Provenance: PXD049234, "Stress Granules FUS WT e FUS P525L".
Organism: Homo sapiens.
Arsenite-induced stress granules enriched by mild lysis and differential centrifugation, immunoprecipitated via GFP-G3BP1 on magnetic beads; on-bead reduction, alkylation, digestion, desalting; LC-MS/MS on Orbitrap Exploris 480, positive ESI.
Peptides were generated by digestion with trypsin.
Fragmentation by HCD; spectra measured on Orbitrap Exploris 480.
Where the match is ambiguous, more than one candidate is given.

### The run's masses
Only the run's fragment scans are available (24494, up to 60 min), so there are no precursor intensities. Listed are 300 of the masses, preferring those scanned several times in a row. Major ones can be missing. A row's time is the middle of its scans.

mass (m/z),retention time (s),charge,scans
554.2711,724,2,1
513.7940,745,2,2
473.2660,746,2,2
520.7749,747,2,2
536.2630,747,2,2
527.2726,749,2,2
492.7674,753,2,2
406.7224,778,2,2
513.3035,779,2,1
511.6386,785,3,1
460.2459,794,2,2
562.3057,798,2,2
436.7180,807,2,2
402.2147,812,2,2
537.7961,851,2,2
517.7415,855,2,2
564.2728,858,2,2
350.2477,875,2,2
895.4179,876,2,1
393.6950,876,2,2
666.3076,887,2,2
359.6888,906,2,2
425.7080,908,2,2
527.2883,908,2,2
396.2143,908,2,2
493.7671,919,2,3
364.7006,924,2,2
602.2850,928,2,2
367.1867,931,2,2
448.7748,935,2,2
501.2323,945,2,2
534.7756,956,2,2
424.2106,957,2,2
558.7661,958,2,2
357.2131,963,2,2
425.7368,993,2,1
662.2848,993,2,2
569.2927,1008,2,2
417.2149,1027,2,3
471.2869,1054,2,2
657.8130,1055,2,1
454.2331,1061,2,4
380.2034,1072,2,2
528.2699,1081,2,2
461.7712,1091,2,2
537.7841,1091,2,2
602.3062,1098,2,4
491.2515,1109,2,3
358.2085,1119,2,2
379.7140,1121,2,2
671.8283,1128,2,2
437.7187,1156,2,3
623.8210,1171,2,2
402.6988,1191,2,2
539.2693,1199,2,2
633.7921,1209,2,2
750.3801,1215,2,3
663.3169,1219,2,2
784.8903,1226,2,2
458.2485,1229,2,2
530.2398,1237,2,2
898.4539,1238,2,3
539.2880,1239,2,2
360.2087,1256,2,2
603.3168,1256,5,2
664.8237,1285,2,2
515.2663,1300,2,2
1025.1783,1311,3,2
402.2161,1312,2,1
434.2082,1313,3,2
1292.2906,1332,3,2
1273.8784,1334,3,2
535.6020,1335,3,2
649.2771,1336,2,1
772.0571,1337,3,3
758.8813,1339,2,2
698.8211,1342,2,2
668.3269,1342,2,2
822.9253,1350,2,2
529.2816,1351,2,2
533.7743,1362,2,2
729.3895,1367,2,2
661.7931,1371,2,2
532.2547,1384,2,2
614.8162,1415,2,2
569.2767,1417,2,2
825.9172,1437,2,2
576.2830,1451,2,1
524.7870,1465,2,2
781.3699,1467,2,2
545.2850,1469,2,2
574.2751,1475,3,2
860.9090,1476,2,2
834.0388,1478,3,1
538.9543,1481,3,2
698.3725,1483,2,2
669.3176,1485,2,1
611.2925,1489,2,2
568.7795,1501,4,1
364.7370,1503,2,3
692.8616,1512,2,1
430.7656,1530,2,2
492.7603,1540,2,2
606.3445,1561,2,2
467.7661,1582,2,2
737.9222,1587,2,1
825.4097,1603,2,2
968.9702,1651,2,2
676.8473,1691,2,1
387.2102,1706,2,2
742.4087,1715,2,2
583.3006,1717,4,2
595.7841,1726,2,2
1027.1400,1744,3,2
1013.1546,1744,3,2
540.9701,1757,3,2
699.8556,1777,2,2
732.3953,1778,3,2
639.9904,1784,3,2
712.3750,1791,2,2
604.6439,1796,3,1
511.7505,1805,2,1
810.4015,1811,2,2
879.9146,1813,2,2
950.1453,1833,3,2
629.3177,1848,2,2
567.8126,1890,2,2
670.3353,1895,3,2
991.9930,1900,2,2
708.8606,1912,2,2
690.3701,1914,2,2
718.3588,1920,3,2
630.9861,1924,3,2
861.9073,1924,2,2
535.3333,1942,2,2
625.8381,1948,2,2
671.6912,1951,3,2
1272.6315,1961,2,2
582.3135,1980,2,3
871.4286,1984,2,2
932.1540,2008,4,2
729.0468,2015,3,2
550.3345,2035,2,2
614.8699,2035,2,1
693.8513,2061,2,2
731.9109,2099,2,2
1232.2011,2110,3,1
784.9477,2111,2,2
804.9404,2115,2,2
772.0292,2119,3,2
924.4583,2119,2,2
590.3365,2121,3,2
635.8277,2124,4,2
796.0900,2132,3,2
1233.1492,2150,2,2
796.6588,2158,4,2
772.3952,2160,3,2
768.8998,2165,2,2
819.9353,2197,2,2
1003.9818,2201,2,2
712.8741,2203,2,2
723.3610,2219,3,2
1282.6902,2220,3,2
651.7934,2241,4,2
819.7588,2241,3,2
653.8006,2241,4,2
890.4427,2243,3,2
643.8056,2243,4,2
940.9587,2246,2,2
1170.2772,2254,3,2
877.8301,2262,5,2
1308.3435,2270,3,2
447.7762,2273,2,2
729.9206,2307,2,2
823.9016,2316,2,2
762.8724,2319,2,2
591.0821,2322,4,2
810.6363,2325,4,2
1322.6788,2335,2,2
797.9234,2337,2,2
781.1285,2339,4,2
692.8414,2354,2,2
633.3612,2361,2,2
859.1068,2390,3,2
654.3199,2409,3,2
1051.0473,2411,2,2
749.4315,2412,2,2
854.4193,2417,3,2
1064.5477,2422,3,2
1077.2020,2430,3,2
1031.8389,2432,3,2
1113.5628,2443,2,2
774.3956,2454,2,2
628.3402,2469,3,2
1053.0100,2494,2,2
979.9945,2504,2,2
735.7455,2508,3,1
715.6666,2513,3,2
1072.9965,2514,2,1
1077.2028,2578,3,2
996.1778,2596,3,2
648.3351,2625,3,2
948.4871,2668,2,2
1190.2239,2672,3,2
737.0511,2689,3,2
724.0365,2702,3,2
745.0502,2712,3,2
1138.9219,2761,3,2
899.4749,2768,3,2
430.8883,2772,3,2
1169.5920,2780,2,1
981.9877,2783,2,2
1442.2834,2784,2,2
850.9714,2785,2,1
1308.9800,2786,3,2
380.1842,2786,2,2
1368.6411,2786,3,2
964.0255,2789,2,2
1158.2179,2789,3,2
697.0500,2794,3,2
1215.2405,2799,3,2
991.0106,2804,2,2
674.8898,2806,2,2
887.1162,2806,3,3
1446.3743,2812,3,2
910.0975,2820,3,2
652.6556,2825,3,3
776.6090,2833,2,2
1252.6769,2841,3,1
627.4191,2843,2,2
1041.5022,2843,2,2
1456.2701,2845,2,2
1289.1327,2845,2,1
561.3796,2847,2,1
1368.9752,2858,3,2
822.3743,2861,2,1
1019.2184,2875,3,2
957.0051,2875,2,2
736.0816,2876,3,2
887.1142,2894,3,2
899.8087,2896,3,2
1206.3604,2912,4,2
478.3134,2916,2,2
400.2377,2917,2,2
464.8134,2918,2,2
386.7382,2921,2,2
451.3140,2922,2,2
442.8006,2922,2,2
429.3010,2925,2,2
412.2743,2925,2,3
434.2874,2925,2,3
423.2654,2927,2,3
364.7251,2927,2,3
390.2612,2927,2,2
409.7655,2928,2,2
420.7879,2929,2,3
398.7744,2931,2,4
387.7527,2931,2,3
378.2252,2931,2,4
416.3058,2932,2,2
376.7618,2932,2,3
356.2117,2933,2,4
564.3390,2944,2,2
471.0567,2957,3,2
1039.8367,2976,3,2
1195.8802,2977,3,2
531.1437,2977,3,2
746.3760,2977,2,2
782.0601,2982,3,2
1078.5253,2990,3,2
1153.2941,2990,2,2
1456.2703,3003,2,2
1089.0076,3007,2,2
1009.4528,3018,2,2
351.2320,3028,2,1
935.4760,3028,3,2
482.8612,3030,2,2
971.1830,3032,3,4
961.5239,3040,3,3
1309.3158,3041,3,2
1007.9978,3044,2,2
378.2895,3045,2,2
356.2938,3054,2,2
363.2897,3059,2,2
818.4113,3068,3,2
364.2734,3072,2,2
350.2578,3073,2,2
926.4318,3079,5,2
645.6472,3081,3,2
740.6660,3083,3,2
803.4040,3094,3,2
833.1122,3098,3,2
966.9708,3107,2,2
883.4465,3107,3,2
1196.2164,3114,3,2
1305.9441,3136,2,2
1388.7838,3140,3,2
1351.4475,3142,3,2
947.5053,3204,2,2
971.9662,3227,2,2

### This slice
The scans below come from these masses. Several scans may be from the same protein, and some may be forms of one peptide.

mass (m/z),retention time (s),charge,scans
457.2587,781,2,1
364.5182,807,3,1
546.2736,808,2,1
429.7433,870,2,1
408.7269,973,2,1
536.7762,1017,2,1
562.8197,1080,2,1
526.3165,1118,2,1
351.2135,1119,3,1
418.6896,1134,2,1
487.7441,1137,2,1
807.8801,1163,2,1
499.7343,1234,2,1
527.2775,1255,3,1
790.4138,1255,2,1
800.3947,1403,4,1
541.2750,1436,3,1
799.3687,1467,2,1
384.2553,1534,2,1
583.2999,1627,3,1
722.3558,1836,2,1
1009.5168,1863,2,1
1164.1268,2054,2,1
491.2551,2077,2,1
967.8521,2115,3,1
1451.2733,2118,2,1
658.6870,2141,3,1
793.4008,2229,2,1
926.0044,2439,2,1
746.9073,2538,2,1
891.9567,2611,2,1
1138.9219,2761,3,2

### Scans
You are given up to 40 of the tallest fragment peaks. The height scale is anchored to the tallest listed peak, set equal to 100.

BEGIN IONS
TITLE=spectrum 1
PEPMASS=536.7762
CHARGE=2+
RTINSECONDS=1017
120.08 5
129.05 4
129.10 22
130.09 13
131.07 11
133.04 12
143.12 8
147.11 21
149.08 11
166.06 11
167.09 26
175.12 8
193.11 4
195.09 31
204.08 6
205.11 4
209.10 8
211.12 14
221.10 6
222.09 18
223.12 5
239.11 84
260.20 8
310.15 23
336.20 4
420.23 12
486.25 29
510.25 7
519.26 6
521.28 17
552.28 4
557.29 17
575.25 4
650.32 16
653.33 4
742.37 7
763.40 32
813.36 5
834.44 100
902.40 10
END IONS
Interpretation: THALETC(cam)LK, near certain
Protein: Centrosomal protein of 63 kDa (CEP63, Q96MT8)
Annotation: y7 (834.44) | b2 (239.11) | y6 (763.40) | y8 2+ (486.25) | b3 (310.15) | y1-H2O (129.10) | y1 (147.11) | y4 (521.28) | y5 (650.32) | a2 (211.12) | y1-NH3 (130.09) | immonium C(cam) (133.04) | y3 (420.23) | int(HA) (209.10) | y2 (260.20) | b2-H2O (221.10) | b7 (813.36) | b5 (552.28) | b6 (653.33)

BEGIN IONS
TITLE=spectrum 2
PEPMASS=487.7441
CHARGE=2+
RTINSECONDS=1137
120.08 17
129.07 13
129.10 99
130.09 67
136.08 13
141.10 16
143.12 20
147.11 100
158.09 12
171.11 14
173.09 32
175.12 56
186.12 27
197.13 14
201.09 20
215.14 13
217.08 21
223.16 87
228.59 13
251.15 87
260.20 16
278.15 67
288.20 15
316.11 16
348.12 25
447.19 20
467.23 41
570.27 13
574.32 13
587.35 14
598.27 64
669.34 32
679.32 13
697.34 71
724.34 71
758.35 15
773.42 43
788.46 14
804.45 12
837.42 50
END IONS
Interpretation: HLSEMVMK, near certain
Protein: Centrosomal protein of 63 kDa (CEP63, Q96MT8)
Annotation: y1 (147.11) | y1-H2O (129.10) | a2 (223.16) | b2 (251.15) | b6 (697.34) | y6 (724.34) | y1-NH3 (130.09) | y2 (278.15) | b5 (598.27) | y7 (837.42) | b4 (467.23) | a6 (669.34) | int(SEM) (348.12) | int(SE) (217.08) | int(SEMV) (447.19) | b6-H2O (679.32) | a5 (570.27)

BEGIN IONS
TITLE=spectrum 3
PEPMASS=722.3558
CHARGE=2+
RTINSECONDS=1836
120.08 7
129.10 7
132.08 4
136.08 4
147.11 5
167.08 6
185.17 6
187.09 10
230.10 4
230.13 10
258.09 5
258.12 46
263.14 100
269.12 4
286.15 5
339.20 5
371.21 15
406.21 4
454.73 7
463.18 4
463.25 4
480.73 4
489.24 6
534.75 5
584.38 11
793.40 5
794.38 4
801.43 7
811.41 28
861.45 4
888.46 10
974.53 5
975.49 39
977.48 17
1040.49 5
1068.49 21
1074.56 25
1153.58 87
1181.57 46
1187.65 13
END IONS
Interpretation: ERPGLGSNPC(cam)IPF, very likely
Protein: Golgin subfamily A member 2 (GOLGA2, Q08379)
Annotation: y2 (263.14) | a11 (1153.58) | b11 (1181.57) | b8 (811.41) | b10 (1068.49) | b9 2+ (454.73) | immonium F (120.08) | a10 (1040.49) | b10 2+ (534.75) | b8-H2O (793.40) | b2 (286.15) | b2-NH3 (269.12) | b8-NH3 (794.38) | b8 2+ (406.21)

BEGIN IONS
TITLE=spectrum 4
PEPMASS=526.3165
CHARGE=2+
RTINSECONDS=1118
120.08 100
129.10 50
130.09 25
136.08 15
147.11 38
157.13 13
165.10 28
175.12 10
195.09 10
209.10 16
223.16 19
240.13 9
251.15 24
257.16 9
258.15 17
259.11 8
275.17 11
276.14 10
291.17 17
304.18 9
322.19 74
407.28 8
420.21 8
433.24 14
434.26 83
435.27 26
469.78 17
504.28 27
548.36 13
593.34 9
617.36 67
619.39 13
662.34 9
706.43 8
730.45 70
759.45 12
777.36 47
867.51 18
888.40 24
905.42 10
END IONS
Interpretation: LAHLLASAQK, near certain
Protein: Golgin subfamily A member 2 (GOLGA2, Q08379)
Annotation: y8 2+ (434.26) | b3 (322.19) | y7 (730.45) | y6 (617.36) | y1-H2O (129.10) | y1 (147.11) | y5 (504.28) | b4 (435.27) | y1-NH3 (130.09) | int(HL) (251.15) | int(HL-CO) (223.16) | y8 (867.51) | y2-NH3 (258.15) | y9 2+ (469.78) | int(AH) (209.10) | y4 (433.24) | b5 (548.36) | b6 (619.39) | a2 (157.13) | b8-H2O (759.45) | y2 (275.17) | b3-H2O (304.18) | y2-H2O (257.16) | a4 (407.28) | b7 (706.43)

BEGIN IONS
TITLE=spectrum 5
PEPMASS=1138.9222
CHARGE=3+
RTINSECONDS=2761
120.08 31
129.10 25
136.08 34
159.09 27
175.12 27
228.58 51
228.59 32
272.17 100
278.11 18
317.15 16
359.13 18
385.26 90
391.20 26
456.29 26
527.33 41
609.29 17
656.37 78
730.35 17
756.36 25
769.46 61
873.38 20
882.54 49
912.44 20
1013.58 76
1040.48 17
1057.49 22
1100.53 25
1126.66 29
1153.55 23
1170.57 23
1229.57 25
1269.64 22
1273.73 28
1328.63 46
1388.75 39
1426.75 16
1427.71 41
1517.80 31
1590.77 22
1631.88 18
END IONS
Interpretation: YNLINEYFLVGVTEELEDFIMLLEAALPR, near certain
Protein: Heparan sulfate 2-O-sulfotransferase 1 (HS2ST1, Q7LGA3)
Annotation: y2 (272.17) | y3 (385.26) | y6 (656.37) | y9 (1013.58) | y7 (769.46) | y8 (882.54) | y5 (527.33) | y12 (1388.75) | immonium Y (136.08) | y13 (1517.80) | immonium F (120.08) | y10 (1126.66) | y11 (1273.73) | y1 (175.12) | y4 (456.29) | b3 (391.20) | b9 (1170.57) | b9-NH3 (1153.55) | b8 (1057.49) | b10 (1269.64) | b2 (278.11) | b6-NH3 (730.35) | b8-NH3 (1040.48)

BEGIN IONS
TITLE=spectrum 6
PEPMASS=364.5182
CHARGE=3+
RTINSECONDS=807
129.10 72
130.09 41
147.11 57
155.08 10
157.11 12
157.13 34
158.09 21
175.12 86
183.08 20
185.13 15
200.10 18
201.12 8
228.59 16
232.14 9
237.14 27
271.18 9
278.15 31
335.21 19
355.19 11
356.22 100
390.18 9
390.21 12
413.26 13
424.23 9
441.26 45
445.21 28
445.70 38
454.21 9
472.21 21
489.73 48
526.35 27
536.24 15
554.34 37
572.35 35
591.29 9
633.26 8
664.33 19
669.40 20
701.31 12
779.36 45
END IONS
Interpretation: LAQDKEEMK, near certain
Protein: Golgin subfamily A member 2 (GOLGA2, Q08379)
Annotation: y1-H2O (129.10) | y1 (147.11) | y8 2+ (489.73) | y6 (779.36) | y1-NH3 (130.09) | y7-NH3 2+ (445.70) | a2 (157.13) | y2 (278.15) | y7-H2O 2+ (445.21) | y5 (664.33) | y4 (536.24) | b2 (185.13) | y6 2+ (390.18) | y7 2+ (454.21)

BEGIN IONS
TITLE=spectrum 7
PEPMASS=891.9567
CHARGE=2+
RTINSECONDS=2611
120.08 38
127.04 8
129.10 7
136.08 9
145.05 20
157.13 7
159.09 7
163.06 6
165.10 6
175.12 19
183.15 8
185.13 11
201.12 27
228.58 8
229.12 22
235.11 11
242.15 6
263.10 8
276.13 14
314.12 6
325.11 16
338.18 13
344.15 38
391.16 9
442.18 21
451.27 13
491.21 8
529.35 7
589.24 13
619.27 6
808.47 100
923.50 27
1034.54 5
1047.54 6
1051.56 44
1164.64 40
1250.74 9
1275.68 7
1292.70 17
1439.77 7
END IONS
Interpretation: DLDFQLQDPFLLYR, near certain
Protein: mRNA-decapping enzyme 1B (DCP1B, Q8IZD4)
Annotation: y6 (808.47) | y8 (1051.56) | y9 (1164.64) | immonium F (120.08) | b3 (344.15) | a2 (201.12) | y7 (923.50) | b2 (229.12) | y1 (175.12) | y10 (1292.70) | int(FQ) (276.13) | y2 (338.18) | y3 (451.27) | int(DF-CO) (235.11) | immonium Y (136.08) | int(DFQ) (391.16) | b4 (491.21) | int(DF) (263.10) | y10-NH3 (1275.68) | y11 (1439.77) | b5 (619.27) | int(QL) (242.15)

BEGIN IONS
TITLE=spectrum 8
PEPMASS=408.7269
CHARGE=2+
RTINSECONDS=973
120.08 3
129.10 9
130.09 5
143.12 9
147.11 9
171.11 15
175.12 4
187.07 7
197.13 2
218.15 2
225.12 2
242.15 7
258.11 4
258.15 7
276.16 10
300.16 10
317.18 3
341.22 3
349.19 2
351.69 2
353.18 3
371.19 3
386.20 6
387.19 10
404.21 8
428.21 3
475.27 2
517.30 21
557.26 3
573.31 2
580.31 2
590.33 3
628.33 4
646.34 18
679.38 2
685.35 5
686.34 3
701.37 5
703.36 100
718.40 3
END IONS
Interpretation: LGELQEK, near certain
Protein: Golgin subfamily A member 2 (GOLGA2, Q08379)
Annotation: y6 (703.36) | y4 (517.30) | y5 (646.34) | b2 (171.11) | b3 (300.16) | y2 (276.16) | y3-NH3 (387.19) | y1-H2O (129.10) | y1 (147.11) | a2 (143.12) | y3 (404.21) | int(LQ) (242.15) | y2-H2O (258.15) | int(GE) (187.07) | y3-H2O (386.20) | y1-NH3 (130.09) | y6-H2O (685.35) | y5-H2O (628.33) | int(QE) (258.11) | int(ELQ) (371.19) | y6-NH3 (686.34) | int(GELQ) (428.21) | int(ELQ-H2O) (353.18)

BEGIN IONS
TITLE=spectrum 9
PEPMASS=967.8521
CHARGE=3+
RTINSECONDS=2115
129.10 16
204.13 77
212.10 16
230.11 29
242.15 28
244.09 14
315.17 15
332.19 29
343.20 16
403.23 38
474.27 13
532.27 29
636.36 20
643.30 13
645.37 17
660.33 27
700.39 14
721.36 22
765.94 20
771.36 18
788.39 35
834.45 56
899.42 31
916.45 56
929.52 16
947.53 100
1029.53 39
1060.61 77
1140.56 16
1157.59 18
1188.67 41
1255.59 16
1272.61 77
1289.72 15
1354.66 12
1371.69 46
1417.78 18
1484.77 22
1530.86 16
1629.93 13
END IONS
Interpretation: EVLHNQLLLQTQLVDQLQQQEAQGK, near certain
Protein: Golgin subfamily A member 2 (GOLGA2, Q08379)
Annotation: b8 (947.53) | y11 (1272.61) | y2 (204.13) | b9 (1060.61) | y8 (916.45) | b7 (834.45) | y12 (1371.69) | b10 (1188.67) | y9 (1029.53) | y4 (403.23) | y7 (788.39) | y8-NH3 (899.42) | y3 (332.19) | int(QT) (230.11) | y5 (532.27) | int(QL) (242.15) | y6 (660.33) | y13 (1484.77) | b6 (721.36) | b11-H2O 2+ (636.36) | b13 2+ (765.94) | b12 (1417.78) | y7-NH3 (771.36) | y10 (1157.59) | b11 2+ (645.37) | b8-H2O (929.52) | int(LQT) (343.20) | int(QT-H2O) (212.10) | b13 (1530.86) | y1-H2O (129.10) | y11-NH3 (1255.59) | y10-NH3 (1140.56) | y3-NH3 (315.17) | b11 (1289.72) | int(DQ) (244.09) | b12-H2O 2+ (700.39) | b8 2+ (474.27) | b14 (1629.93) | y6-NH3 (643.30) | y12-NH3 (1354.66)

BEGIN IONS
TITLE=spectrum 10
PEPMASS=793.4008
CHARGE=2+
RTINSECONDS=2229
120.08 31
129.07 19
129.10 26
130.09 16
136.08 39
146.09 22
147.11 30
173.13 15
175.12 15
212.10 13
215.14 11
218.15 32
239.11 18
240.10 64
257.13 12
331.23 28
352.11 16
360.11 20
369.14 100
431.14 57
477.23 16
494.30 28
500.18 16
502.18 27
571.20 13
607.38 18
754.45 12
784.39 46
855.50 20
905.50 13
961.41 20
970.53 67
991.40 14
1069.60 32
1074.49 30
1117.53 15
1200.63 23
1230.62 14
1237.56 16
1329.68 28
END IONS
Interpretation: QQEMVDTFLYLAK, near certain
Protein: Tetratricopeptide repeat protein 8 (TTC8, Q8TAM2)
Annotation: b3-NH3 (369.14) | y8 (970.53) | b2-NH3 (240.10) | precursor-H2O 2+ (784.39) | immonium Y (136.08) | y9 (1069.60) | y2 (218.15) | immonium F (120.08) | y1 (147.11) | b9-H2O (1074.49) | y3 (331.23) | y11 (1329.68) | y4 (494.30) | y1-H2O (129.10) | y10 (1200.63) | y7 (855.50) | b8-H2O (961.41) | y5 (607.38) | b2-H2O (239.11) | int(DTFL) (477.23) | b4-NH3 (500.18) | b10-H2O (1237.56) | y1-NH3 (130.09) | b2 (257.13) | y6 (754.45)

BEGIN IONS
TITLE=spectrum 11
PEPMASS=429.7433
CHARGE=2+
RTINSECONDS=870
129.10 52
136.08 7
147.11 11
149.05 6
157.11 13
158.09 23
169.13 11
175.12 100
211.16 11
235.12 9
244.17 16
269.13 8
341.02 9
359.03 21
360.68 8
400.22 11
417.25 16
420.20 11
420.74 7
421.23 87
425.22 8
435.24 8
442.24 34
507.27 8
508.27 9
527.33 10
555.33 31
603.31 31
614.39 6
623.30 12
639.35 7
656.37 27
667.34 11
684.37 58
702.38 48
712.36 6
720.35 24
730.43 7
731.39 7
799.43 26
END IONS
Interpretation: RVGELER, near certain
Protein: Golgin subfamily A member 2 (GOLGA2, Q08379)
Annotation: y1 (175.12) | precursor-NH3 2+ (421.23) | b6 (684.37) | y6 (702.38) | b4 (442.24) | b5 (555.33) | y5 (603.31) | a6 (656.37) | y1-NH3 (158.09) | y3 (417.25) | y1-H2O (157.11) | y3-NH3 (400.22) | b6-NH3 (667.34) | a5 (527.33) | b4-NH3 (425.22) | precursor-H2O 2+ (420.74)

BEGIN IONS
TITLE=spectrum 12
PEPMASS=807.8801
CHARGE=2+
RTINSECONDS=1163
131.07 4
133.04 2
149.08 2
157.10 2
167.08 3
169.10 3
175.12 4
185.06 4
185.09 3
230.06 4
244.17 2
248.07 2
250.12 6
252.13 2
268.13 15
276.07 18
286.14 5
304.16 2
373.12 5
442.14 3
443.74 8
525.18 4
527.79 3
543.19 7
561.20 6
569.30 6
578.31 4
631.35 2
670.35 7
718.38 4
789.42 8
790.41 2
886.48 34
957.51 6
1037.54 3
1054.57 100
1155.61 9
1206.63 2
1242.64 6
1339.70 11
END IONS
Interpretation: C(cam)DPSTPAPASSAALNR, near certain
Protein: mRNA-decapping enzyme 1B (DCP1B, Q8IZD4)
Annotation: y11 (1054.57) | y9 (886.48) | b2 (276.07) | int(PST-H2O) (268.13) | y14 (1339.70) | y12 (1155.61) | y9 2+ (443.74) | y8 (789.42) | b5-H2O (543.19) | y14 2+ (670.35) | b5 (561.20) | y12-H2O 2+ (569.30) | y10 (957.51) | y13 (1242.64) | b3 (373.12) | int(PST) (286.14) | y12 2+ (578.31) | y1 (175.12) | y7 (718.38) | int(PS-H2O) (167.08) | int(PS) (185.09) | b4-H2O (442.14) | y11-NH3 (1037.54) | y11 2+ (527.79) | int(PA) (169.10) | y6 (631.35) | a2 (248.07) | a1 (133.04) | int(PS-CO) (157.10)

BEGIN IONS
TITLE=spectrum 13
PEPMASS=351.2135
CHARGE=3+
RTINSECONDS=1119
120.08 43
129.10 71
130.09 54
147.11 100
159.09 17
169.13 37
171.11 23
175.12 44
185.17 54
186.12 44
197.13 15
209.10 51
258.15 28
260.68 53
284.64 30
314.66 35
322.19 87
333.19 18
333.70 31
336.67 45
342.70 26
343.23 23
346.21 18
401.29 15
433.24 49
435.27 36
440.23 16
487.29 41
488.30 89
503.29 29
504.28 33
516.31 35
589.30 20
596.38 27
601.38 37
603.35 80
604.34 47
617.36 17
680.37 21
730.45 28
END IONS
The same neutral mass as scan 4, in a different charge state and at about the same time. Recurring here: scan 4's b3, b4, y1, y4, y5, y6 and y7.
Interpretation: LAHLLASAQK, near certain
Protein: Golgin subfamily A member 2 (GOLGA2, Q08379)
Annotation: y1 (147.11) | b3 (322.19) | y1-H2O (129.10) | y1-NH3 (130.09) | y4 (433.24) | b6-H2O (601.38) | b4 (435.27) | y5 (504.28) | y7 (730.45) | y2-NH3 (258.15) | y3 (346.21) | y6 (617.36)

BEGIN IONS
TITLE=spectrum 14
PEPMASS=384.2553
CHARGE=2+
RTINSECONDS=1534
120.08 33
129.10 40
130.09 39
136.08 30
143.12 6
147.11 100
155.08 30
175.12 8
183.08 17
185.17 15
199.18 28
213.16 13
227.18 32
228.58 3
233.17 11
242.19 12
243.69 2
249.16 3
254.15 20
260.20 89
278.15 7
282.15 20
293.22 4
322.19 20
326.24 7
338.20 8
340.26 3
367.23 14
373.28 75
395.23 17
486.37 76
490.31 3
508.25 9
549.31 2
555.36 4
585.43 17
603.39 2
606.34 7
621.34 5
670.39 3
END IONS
Interpretation: (pyro)-QIGLLLK, very likely
Protein: Protocadherin alpha-6 (PCDHA6, Q9UN73)
Annotation: y1 (147.11) | y2 (260.20) | y4 (486.37) | y3 (373.28) | y1-H2O (129.10) | y1-NH3 (130.09) | int(LL) (227.18) | int(LL-CO) (199.18) | b3 (282.15) | a3 (254.15) | b4 (395.23) | a4 (367.23) | y2-H2O (242.19) | int(LLL) (340.26) | b5-H2O (490.31) | b6-H2O (603.39) | y4 2+ (243.69)

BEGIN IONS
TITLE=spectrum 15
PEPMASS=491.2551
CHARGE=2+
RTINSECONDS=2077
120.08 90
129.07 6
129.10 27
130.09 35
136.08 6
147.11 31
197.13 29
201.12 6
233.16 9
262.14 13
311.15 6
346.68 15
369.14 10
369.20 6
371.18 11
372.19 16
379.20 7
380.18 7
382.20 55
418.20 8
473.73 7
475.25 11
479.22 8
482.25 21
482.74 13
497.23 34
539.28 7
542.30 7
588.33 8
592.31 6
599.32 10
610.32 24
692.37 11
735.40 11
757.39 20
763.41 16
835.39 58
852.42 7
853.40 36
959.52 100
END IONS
Interpretation: KDYELWK, long shot
Protein: Leucine-rich repeat-containing protein 75B (LRRC75B, Q2VPJ9), if the peptide is right
Annotation: b6 (835.39) | y6 (853.40) | y1-NH3 (130.09) | y1 (147.11) | y1-H2O (129.10) | precursor-H2O 2+ (482.25) | precursor-NH3 2+ (482.74) | b6 2+ (418.20) | a3 (379.20) | immonium Y (136.08)

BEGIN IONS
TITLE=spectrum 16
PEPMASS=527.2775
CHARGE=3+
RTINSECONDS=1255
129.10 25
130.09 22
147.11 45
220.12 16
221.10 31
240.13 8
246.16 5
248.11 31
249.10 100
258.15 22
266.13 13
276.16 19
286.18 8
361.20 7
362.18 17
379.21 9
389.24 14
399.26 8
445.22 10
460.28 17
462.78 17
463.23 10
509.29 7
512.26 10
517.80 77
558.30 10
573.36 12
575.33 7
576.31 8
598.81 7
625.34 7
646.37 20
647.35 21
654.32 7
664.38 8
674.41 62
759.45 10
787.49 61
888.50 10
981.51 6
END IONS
Interpretation: AALQSQENLIHEAR, very likely
Protein: Centrosomal protein of 63 kDa (CEP63, Q96MT8)
Annotation: y4 (512.26) | y10 2+ (598.81) | y11-NH3 2+ (654.32) | y5 (625.34) | y8 (981.51) | y2 (246.16)
Probably co-isolated: QHITLALEK (2+, m/z 526.81): y1 (147.11) | b2 (266.13) | y2 (276.16) | b3 (379.21) | y3 (389.24) | y4 (460.28) | y5 (573.36) | b6 (664.38) | y6 (674.41) | y7 (787.49)

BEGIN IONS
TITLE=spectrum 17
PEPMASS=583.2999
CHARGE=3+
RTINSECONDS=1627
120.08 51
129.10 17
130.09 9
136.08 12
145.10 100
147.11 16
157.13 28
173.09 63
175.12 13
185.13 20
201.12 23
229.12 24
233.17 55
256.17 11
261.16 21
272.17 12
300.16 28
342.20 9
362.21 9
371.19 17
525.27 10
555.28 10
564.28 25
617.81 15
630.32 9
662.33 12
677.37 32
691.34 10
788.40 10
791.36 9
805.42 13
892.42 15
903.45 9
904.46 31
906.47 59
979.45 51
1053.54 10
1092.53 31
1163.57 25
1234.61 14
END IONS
Interpretation: TALDLAALSTEHSQYK, near certain
Protein: a variant or close relative of Tetratricopeptide repeat protein 8 (TTC8, Q8TAM2)
Annotation: a2 (145.10) | b2 (173.09) | y8 (979.45) | y9 (1092.53) | int(AL-CO) (157.13) | int(ALD) (300.16) | y10 (1163.57) | int(LD) (229.12) | int(LS) (201.12) | int(AL) (185.13) | int(DLAA) (371.19) | y1-H2O (129.10) | y1 (147.11) | y7 (892.42) | y11 2+ (617.81) | y11 (1234.61) | immonium Y (136.08) | y5 (662.33) | int(LAA) (256.17) | y4 (525.27) | y14 2+ (788.40) | y6 (791.36) | y1-NH3 (130.09) | int(LDL) (342.20)

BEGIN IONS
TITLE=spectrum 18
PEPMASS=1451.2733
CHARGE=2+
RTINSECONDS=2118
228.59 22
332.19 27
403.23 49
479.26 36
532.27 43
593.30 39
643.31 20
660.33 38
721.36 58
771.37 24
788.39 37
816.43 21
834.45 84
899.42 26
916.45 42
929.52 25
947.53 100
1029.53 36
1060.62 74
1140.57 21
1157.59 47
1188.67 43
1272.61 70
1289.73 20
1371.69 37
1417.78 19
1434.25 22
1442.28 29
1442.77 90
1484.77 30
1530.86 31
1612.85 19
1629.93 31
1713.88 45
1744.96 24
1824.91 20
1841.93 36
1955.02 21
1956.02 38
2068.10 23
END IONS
The same neutral mass as scan 9, in a different charge state and at about the same time. Recurring here: that scan's y6, y7, y8, y9, y10, y11, y12 and y13.
Interpretation: EVLHNQLLLQTQLVDQLQQQEAQGK, near certain
Protein: Golgin subfamily A member 2 (GOLGA2, Q08379)
Annotation: b8 (947.53) | precursor-NH3 2+ (1442.77) | b7 (834.45) | b9 (1060.62) | y11 (1272.61) | b6 (721.36) | y4 (403.23) | y10 (1157.59) | y15 (1713.88) | b10 (1188.67) | y5 (532.27) | y8 (916.45) | b5 (593.30) | y6 (660.33) | y17 iso1 (1956.02) | y7 (788.39) | y12 (1371.69) | y16 (1841.93) | b4 (479.26) | y9 (1029.53) | b13 (1530.86) | b14 (1629.93) | y13 (1484.77) | precursor-H2O 2+ (1442.28) | y3 (332.19) | y8-NH3 (899.42) | b8-H2O (929.52) | b15 (1744.96) | y7-NH3 (771.37) | y18 (2068.10) | y10-NH3 (1140.57) | y17 (1955.02) | b7-H2O (816.43) | b11 (1289.73) | y6-NH3 (643.31) | y16-NH3 (1824.91) | b12 (1417.78)

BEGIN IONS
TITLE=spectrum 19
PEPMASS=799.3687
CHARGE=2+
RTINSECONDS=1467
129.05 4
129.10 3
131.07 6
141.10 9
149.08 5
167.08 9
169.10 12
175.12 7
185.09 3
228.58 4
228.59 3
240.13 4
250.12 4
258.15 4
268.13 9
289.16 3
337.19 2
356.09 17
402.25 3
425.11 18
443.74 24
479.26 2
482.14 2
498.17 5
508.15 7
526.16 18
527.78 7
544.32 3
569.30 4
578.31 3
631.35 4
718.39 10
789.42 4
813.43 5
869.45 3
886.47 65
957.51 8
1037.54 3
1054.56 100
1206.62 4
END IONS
Relative to scan 12, the neutral mass is about 17.02 Da lighter. Recurring here: scan 12's y7, y8, y9, y9 2+, y10, y11, y11 2+ and y12 2+. Shifted by that mass: that scan's b3 to 356.09.
Interpretation: C(pyrocam)DPSTPAPASSAALNR, likely
Protein: mRNA-decapping enzyme 1B (DCP1B, Q8IZD4), if the peptide is right
Annotation: y11 (1054.56) | y9 (886.47) | y9 2+ (443.74) | b5-H2O (526.16) | b4-H2O (425.11) | b3 (356.09) | int(PA) (169.10) | y7 (718.39) | int(PA-CO) (141.10) | int(PS-H2O) (167.08) | y10 (957.51) | y11 2+ (527.78) | y1 (175.12) | y8 (789.42) | y6 (631.35) | int(APA) (240.13) | y12-H2O 2+ (569.30) | y5 (544.32) | y3 (402.25) | y2 (289.16) | y11-NH3 (1037.54) | int(PS) (185.09) | y9-NH3 (869.45) | y12 2+ (578.31) | y10 2+ (479.26) | int(PAPA) (337.19)

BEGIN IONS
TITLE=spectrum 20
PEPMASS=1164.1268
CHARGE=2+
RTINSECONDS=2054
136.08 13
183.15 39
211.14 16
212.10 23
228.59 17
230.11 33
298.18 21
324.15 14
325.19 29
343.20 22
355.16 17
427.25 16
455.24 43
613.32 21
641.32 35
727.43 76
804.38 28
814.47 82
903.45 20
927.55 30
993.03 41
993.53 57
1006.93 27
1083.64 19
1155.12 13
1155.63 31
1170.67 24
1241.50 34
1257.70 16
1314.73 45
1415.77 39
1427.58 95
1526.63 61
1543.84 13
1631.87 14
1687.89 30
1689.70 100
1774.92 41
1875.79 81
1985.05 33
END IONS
Interpretation: QTLPISGSQTGSSGVISPQELLK, near certain
Protein: mRNA-decapping enzyme 1B (DCP1B, Q8IZD4)
Annotation: y7 (814.47) | y6 (727.43) | y20 2+ iso1 (993.53) | y13 (1314.73) | y20 2+ (993.03) | y18 (1774.92) | y14 (1415.77) | int(LP-CO) (183.15) | b2 (230.11) | y20 (1985.05) | precursor-H2O 2+ iso1 (1155.63) | y8 (927.55) | y17 (1687.89) | b3-H2O (325.19) | y11 (1170.67) | b2-H2O (212.10) | b3 (343.20) | int(PIS) (298.18) | y10 (1083.64) | int(PQE) (355.16) | y12 (1257.70) | int(LP) (211.14) | precursor-H2O 2+ (1155.12) | y15 (1543.84)

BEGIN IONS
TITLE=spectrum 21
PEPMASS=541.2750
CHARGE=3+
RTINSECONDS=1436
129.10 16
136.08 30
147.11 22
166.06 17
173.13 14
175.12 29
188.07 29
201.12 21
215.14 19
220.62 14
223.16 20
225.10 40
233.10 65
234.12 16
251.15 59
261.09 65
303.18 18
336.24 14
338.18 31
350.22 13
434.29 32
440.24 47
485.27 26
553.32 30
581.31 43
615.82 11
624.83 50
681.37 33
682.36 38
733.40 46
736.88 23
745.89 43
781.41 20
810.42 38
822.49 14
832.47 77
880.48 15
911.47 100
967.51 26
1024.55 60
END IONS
Interpretation: MEISHLTQELHQR, near certain
Protein: Centrosomal protein of 63 kDa (CEP63, Q96MT8)
Annotation: y7 (911.47) | b2 (261.09) | a2 (233.10) | y8 (1024.55) | int(HL) (251.15) | y10 2+ (624.83) | y3 (440.24) | y12 2+ (745.89) | y9 2+ (581.31) | int(SH) (225.10) | y5 (682.36) | y6 (810.42) | y11 2+ (681.37) | int(ISH) (338.18) | y4 (553.32) | y1 (175.12) | y12-H2O 2+ (736.88) | int(IS) (201.12) | int(HL-CO) (223.16) | int(LT) (215.14) | y2 (303.18) | y3 2+ (220.62) | int(IS-CO) (173.13) | y10-H2O 2+ (615.82)

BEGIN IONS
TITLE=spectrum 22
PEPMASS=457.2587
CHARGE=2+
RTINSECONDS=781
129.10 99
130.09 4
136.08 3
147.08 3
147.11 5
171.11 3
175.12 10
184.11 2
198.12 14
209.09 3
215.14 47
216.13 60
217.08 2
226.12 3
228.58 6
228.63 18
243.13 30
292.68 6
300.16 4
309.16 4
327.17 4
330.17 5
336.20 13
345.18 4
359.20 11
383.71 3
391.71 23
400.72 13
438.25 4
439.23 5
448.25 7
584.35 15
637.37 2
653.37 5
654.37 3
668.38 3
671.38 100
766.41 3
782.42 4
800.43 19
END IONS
Interpretation: LESKPPSR, near certain
Protein: ATP-dependent RNA helicase DHX30 (DHX30, Q7L2E3)
Annotation: y6 (671.38) | int(SK) (216.13) | a2 (215.14) | b2 (243.13) | y7-H2O 2+ (391.71) | y7 (800.43) | y4 2+ (228.63) | y5 (584.35) | int(SK-H2O) (198.12) | y7 2+ (400.72) | y6 2+ (336.20) | y3 (359.20) | y1 (175.12) | precursor-H2O 2+ (448.25) | y5 2+ (292.68) | y6-H2O (653.37) | b3 (330.17) | y4-NH3 (439.23) | int(ESK) (345.18) | y4-H2O (438.25) | int(ESK-H2O) (327.17) | y7-H2O (782.42) | int(ES) (217.08)

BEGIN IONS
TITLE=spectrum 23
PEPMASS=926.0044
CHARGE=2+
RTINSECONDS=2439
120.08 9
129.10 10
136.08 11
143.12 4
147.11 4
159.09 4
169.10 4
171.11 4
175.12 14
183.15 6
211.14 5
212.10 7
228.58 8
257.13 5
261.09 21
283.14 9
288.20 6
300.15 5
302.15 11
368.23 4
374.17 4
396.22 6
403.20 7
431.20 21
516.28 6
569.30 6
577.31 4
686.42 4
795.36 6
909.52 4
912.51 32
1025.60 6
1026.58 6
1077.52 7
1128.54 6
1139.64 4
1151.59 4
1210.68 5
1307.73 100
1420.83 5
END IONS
Interpretation: GLMEIPANLPEGIVEIR, near certain
Protein: Slit homolog 3 protein (SLIT3, O75094)
Annotation: y12 (1307.73) | y8 (912.51) | int(ME) (261.09) | b4 (431.20) | y1 (175.12) | b3 (302.15) | int(PAN) (283.14) | a4 (403.20) | y2 (288.20) | y9 (1025.60) | int(IP-CO) (183.15) | int(IPAN) (396.22) | y11 (1210.68) | int(EGI) (300.15) | int(IP) (211.14) | y13 (1420.83) | y6 (686.42) | y10 (1139.64) | b2 (171.11) | a2 (143.12) | int(PA) (169.10) | int(LME) (374.17)

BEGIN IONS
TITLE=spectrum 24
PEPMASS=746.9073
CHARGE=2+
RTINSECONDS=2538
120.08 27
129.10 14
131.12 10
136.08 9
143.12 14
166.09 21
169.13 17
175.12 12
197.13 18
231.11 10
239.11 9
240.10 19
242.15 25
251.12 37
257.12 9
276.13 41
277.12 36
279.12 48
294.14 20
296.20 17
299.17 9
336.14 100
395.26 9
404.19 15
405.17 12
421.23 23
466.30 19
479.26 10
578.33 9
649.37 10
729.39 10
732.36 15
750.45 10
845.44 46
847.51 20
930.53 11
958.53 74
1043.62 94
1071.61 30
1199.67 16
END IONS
Interpretation: KLEMTELLLQQF, near certain
Protein: Golgin subfamily A member 2 (GOLGA2, Q08379)
Annotation: b8 (958.53) | b7 (845.44) | y2-H2O (276.13) | y2-NH3 (277.12) | b9 (1071.61) | immonium F (120.08) | y1 (166.09) | y2 (294.14) | b10 (1199.67) | b6 (732.36) | y3-H2O (404.19) | y3-NH3 (405.17) | a8 (930.53)

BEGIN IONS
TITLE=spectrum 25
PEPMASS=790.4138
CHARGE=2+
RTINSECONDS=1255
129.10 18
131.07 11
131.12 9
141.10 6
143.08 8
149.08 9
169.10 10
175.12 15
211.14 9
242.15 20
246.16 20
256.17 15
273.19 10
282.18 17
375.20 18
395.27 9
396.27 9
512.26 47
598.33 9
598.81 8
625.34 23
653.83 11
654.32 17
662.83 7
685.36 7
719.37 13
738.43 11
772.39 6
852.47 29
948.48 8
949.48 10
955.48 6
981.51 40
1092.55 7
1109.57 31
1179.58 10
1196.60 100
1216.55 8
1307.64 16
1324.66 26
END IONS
The same neutral mass as scan 16, at another charge and at about the same time. The peaks in common include scan 16's y2, y4, y5, y8 and y10 2+.
Interpretation: AALQSQENLIHEAR, near certain
Protein: Centrosomal protein of 63 kDa (CEP63, Q96MT8)
Annotation: y10 (1196.60) | y4 (512.26) | y8 (981.51) | y9 (1109.57) | y7 (852.47) | y11 (1324.66) | y5 (625.34) | y2 (246.16) | int(LQ) (242.15) | y3 (375.20) | y11-NH3 2+ (654.32) | y11-NH3 (1307.64) | y1 (175.12) | b3 (256.17) | y12 2+ (719.37) | y11-H2O 2+ (653.83) | y6 (738.43) | y10-NH3 (1179.58) | b2 (143.08) | y10 2+ (598.81) | y9-NH3 (1092.55) | y11 2+ (662.83) | b9 (955.48)

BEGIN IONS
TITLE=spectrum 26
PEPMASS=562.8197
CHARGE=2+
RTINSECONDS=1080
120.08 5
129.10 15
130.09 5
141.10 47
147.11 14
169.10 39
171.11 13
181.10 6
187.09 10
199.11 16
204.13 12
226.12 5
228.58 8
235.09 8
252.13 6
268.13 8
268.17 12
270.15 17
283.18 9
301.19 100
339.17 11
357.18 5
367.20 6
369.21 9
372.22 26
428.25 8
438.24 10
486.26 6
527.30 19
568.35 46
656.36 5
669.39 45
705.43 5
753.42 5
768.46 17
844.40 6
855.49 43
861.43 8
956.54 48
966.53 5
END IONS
Interpretation: APTSVTPVAPGK, near certain
Protein: mRNA-decapping enzyme 1B (DCP1B, Q8IZD4)
Annotation: y3 (301.19) | y10 (956.54) | a2 (141.10) | y6 (568.35) | y7 (669.39) | y9 (855.49) | b2 (169.10) | y4 (372.22) | y11 2+ (527.30) | b3 (270.15) | y8 (768.46) | int(PT) (199.11) | y1-H2O (129.10) | y1 (147.11) | int(VA) (171.11) | y2 (204.13) | int(PVA) (268.17) | b4-H2O (339.17) | b5-H2O (438.24) | y3-H2O (283.18) | int(TPVA) (369.21) | y9 2+ (428.25) | b3-H2O (252.13) | int(PT-H2O) (181.10) | int(PTSVT) (486.26) | b8 (753.42) | b4 (357.18) | int(APG) (226.12) | y1-NH3 (130.09)

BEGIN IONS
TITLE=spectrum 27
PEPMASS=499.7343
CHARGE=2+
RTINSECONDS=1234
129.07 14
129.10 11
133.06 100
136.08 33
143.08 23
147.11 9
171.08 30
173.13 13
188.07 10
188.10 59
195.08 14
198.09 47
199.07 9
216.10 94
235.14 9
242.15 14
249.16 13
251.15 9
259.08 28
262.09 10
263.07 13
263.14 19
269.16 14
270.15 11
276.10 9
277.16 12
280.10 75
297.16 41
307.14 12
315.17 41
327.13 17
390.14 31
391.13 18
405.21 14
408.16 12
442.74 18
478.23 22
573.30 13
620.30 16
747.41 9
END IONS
Interpretation: NTVYLQM(ox)N, near certain
Protein: Immunoglobulin alpha-2 heavy chain (P0DOX2)
Annotation: y1 (133.06) | b2 (216.10) | y2 (280.10) | a2 (188.10) | b2-H2O (198.09) | b3-H2O (297.16) | b3 (315.17) | immonium Y (136.08) | y3-H2O (390.14) | b4 (478.23) | int(VY) (263.14) | y3-NH3 (391.13) | y5-CH4SO (620.30) | int(LQ) (242.15) | int(YLQ) (405.21) | y2-NH3 (263.07) | int(YL-CO) (249.16) | b5-H2O (573.30) | y3 (408.16) | int(YL) (277.16) | y2-H2O (262.09) | int(QM(ox)) (276.10) | int(VY-CO) (235.14) | b2-NH3 (199.07)

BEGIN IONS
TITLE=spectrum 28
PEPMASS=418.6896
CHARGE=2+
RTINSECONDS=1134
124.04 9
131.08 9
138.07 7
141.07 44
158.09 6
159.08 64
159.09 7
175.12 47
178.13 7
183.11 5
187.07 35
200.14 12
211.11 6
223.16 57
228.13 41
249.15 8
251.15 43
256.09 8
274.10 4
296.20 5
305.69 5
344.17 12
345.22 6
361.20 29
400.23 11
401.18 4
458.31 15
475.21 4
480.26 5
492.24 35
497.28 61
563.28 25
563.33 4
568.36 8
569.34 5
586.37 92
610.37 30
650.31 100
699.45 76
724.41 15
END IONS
Interpretation: GESAMWR, near certain
Protein: Golgin subfamily A member 2 (GOLGA2, Q08379)
Annotation: y5 (650.31) | a2 (159.08) | y1 (175.12) | b2 (187.07) | y3 (492.24) | y2 (361.20) | y4 (563.28) | y2-NH3 (344.17) | b3-H2O (256.09) | immonium W (159.09) | y1-NH3 (158.09) | y3-NH3 (475.21) | b3 (274.10)
Probably co-isolated: INIPPQR (2+, m/z 419.25): b2 (228.13) | y3 (400.23) | y4 (497.28) | y5 (610.37) | y6 (724.41)

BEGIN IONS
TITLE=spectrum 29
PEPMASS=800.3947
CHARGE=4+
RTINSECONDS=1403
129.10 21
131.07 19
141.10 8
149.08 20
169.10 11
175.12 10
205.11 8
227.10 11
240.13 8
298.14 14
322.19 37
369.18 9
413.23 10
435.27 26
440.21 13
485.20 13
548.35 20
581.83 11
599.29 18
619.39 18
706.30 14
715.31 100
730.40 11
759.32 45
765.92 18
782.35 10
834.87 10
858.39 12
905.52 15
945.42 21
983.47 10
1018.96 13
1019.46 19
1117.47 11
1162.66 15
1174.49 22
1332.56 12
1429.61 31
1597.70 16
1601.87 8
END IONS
Relative to scan 4, this peptide measures about 2146.93 Da heavier. Recurring here: scan 4's b3, b4, b5 and b6.
Interpretation: LAHLLASAQKEPEAAAPAPGTGGDSVC(cam)GETHR, near certain
Protein: Golgin subfamily A member 2 (GOLGA2, Q08379)
Annotation: y14 2+ (715.31) | y6 (759.32) | b3 (322.19) | y14 (1429.61) | b4 (435.27) | y11 (1174.49) | y8 (945.42) | b5 (548.35) | y21 2+ iso1 (1019.46) | b15 2+ (765.92) | b6 (619.39) | y5 (599.29) | y16 (1597.70) | b9 (905.52) | b11 (1162.66) | y14-H2O 2+ (706.30) | int(PEA) (298.14) | y21 2+ (1018.96) | int(PEAAA) (440.21) | int(PGTGGD) (485.20) | y7 (858.39) | y13 (1332.56) | y10 (1117.47) | b11 2+ (581.83) | int(AP) (169.10) | int(EP) (227.10) | b14 2+ (730.40) | y1 (175.12) | y17 2+ (834.87) | y3 (413.23) | int(PEAA) (369.18) | int(AAP) (240.13) | b16 (1601.87) | int(AP-CO) (141.10)

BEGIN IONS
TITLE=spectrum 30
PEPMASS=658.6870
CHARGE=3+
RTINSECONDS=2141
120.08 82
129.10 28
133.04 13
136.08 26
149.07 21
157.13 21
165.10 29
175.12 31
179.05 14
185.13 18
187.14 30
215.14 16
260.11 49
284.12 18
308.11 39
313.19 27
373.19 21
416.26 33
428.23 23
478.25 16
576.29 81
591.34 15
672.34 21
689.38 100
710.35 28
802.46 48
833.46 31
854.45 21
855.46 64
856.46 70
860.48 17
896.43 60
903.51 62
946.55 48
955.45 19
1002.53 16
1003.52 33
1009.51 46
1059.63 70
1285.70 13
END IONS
Interpretation: QGLDKFPGEVTLLC(cam)GIAR, very likely
Protein: Tetratricopeptide repeat protein 8 (TTC8, Q8TAM2)
Annotation: y6 (689.38) | immonium F (120.08) | y5 (576.29) | y8 (903.51) | y7 (802.46) | y4 (416.26) | y1 (175.12) | b6-NH3 (672.34) | b9-NH3 (955.45) | int(PGE) (284.12) | immonium C(cam) (133.04)

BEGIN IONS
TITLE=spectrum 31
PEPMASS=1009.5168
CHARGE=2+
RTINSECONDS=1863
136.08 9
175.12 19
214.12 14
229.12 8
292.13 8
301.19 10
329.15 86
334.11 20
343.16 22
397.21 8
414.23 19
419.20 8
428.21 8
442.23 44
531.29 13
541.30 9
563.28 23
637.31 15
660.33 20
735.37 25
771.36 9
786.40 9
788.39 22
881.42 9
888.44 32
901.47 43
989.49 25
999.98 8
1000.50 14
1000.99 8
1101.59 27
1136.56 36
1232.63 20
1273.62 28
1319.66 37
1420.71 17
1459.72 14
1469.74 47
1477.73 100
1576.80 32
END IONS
Interpretation: VNDLVGTSMTVLQEQQQK, near certain
Protein: Centrosomal protein of 63 kDa (CEP63, Q96MT8)
Annotation: y13 (1477.73) | b3 (329.15) | b14-H2O (1469.74) | b4 (442.23) | y7 (901.47) | y11 (1319.66) | y14 (1576.80) | y9 (1101.59) | y6 (788.39) | int(NDL) (343.16) | y5 (660.33) | y10 (1232.63) | a4 (414.23) | y12 (1420.71) | y13-H2O (1459.72) | b2 (214.12) | y4 (531.29) | b5 (541.30) | y6-NH3 (771.36) | b8 (786.40) | int(SMTV) (419.20) | int(DL) (229.12)

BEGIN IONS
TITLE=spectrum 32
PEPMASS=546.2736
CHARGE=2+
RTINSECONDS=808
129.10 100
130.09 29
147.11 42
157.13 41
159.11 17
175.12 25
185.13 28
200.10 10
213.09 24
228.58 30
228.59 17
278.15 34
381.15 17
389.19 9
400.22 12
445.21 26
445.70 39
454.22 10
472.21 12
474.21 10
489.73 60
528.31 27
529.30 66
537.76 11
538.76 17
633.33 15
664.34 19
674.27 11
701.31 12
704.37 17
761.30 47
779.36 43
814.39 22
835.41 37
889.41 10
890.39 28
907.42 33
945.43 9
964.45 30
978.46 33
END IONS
Same neutral mass as scan 6, in a different charge state and at about the same time. Recurring here: that scan's b2, y1, y2, y5, y6, y7 2+ and y8 2+.
Interpretation: LAQDKEEMK, near certain
Protein: Golgin subfamily A member 2 (GOLGA2, Q08379)
Annotation: y1-H2O (129.10) | y8 2+ (489.73) | y6 (779.36) | y1 (147.11) | a2 (157.13) | y7-NH3 2+ (445.70) | y2 (278.15) | y7 (907.42) | y8 (978.46) | y1-NH3 (130.09) | y7-NH3 (890.39) | b2 (185.13) | y7-H2O 2+ (445.21) | b7 (814.39) | y5 (664.34) | precursor-NH3 2+ (537.76) | y7 2+ (454.22) | int(AQ) (200.10) | y7-H2O (889.41) | y3-H2O (389.19) | b8 (945.43)

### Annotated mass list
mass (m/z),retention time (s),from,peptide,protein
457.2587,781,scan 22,LESKPPSR,DHX30
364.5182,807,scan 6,LAQDKEEMK,GOLGA2
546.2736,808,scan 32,LAQDKEEMK,GOLGA2
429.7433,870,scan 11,RVGELER,GOLGA2
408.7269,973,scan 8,LGELQEK,GOLGA2
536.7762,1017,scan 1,THALETC(cam)LK,CEP63
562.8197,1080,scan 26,APTSVTPVAPGK,DCP1B
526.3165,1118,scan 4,LAHLLASAQK,GOLGA2
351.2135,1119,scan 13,LAHLLASAQK,GOLGA2
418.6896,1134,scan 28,GESAMWR,GOLGA2
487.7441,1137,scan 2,HLSEMVMK,CEP63
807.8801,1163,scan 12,C(cam)DPSTPAPASSAALNR,DCP1B
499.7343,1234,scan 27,NTVYLQM(ox)N,Immunoglobulin alpha-2 heavy chain (P0DOX2)
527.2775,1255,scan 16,AALQSQENLIHEAR,CEP63
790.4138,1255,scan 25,AALQSQENLIHEAR,CEP63
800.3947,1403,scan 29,LAHLLASAQKEPEAAAPAPGTGGDSVC(cam)GETHR,GOLGA2
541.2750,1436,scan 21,MEISHLTQELHQR,CEP63
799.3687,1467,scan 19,C(pyrocam)DPSTPAPASSAALNR (uncertain),"DCP1B, if the peptide is right"
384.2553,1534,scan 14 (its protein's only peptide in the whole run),(pyro)-QIGLLLK,PCDHA6 (rests on one peptide)
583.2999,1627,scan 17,TALDLAALSTEHSQYK,a variant or close relative of TTC8
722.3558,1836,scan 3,ERPGLGSNPC(cam)IPF,GOLGA2
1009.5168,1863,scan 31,VNDLVGTSMTVLQEQQQK,CEP63
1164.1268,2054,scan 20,QTLPISGSQTGSSGVISPQELLK,DCP1B
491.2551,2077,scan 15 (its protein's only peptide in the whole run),KDYELWK (only a guess),"LRRC75B, if the peptide is right (rests on one peptide)"
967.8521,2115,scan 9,EVLHNQLLLQTQLVDQLQQQEAQGK,GOLGA2
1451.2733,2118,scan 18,EVLHNQLLLQTQLVDQLQQQEAQGK,GOLGA2
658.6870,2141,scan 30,QGLDKFPGEVTLLC(cam)GIAR,TTC8
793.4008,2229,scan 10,QQEMVDTFLYLAK,TTC8
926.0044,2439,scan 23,GLMEIPANLPEGIVEIR,SLIT3
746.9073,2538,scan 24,KLEMTELLLQQF,GOLGA2
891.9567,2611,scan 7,DLDFQLQDPFLLYR,DCP1B
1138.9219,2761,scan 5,YNLINEYFLVGVTEELEDFIMLLEAALPR,HS2ST1

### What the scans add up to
- Scans 1, 2, 16, 21, 25 and 31: 5 peptides of Centrosomal protein of 63 kDa (CEP63, Q96MT8). These scans cover residues 47-55, 234-251, 274-287, 415-427 and 475-482 of its 703 residues.
- Scans 3, 4, 6, 8, 9, 11, 13, 18, 24, 28, 29 and 32: 9 peptides of Golgin subfamily A member 2 (GOLGA2, Q08379). These scans cover residues 264-270, 341-352, 402-408, 584-590, 634-658, 768-799, 871-879 and 975-987 of its 1002 residues.
- Scans 7, 12, 20 and 26: 4 peptides of mRNA-decapping enzyme 1B (DCP1B, Q8IZD4). These scans cover residues 90-103, 369-384, 387-398 and 432-454 of its 617 residues. Scan 19 may belong here too.
- Scans 10, 17 and 30: 3 peptides of Tetratricopeptide repeat protein 8 (TTC8, Q8TAM2) or of its close relatives.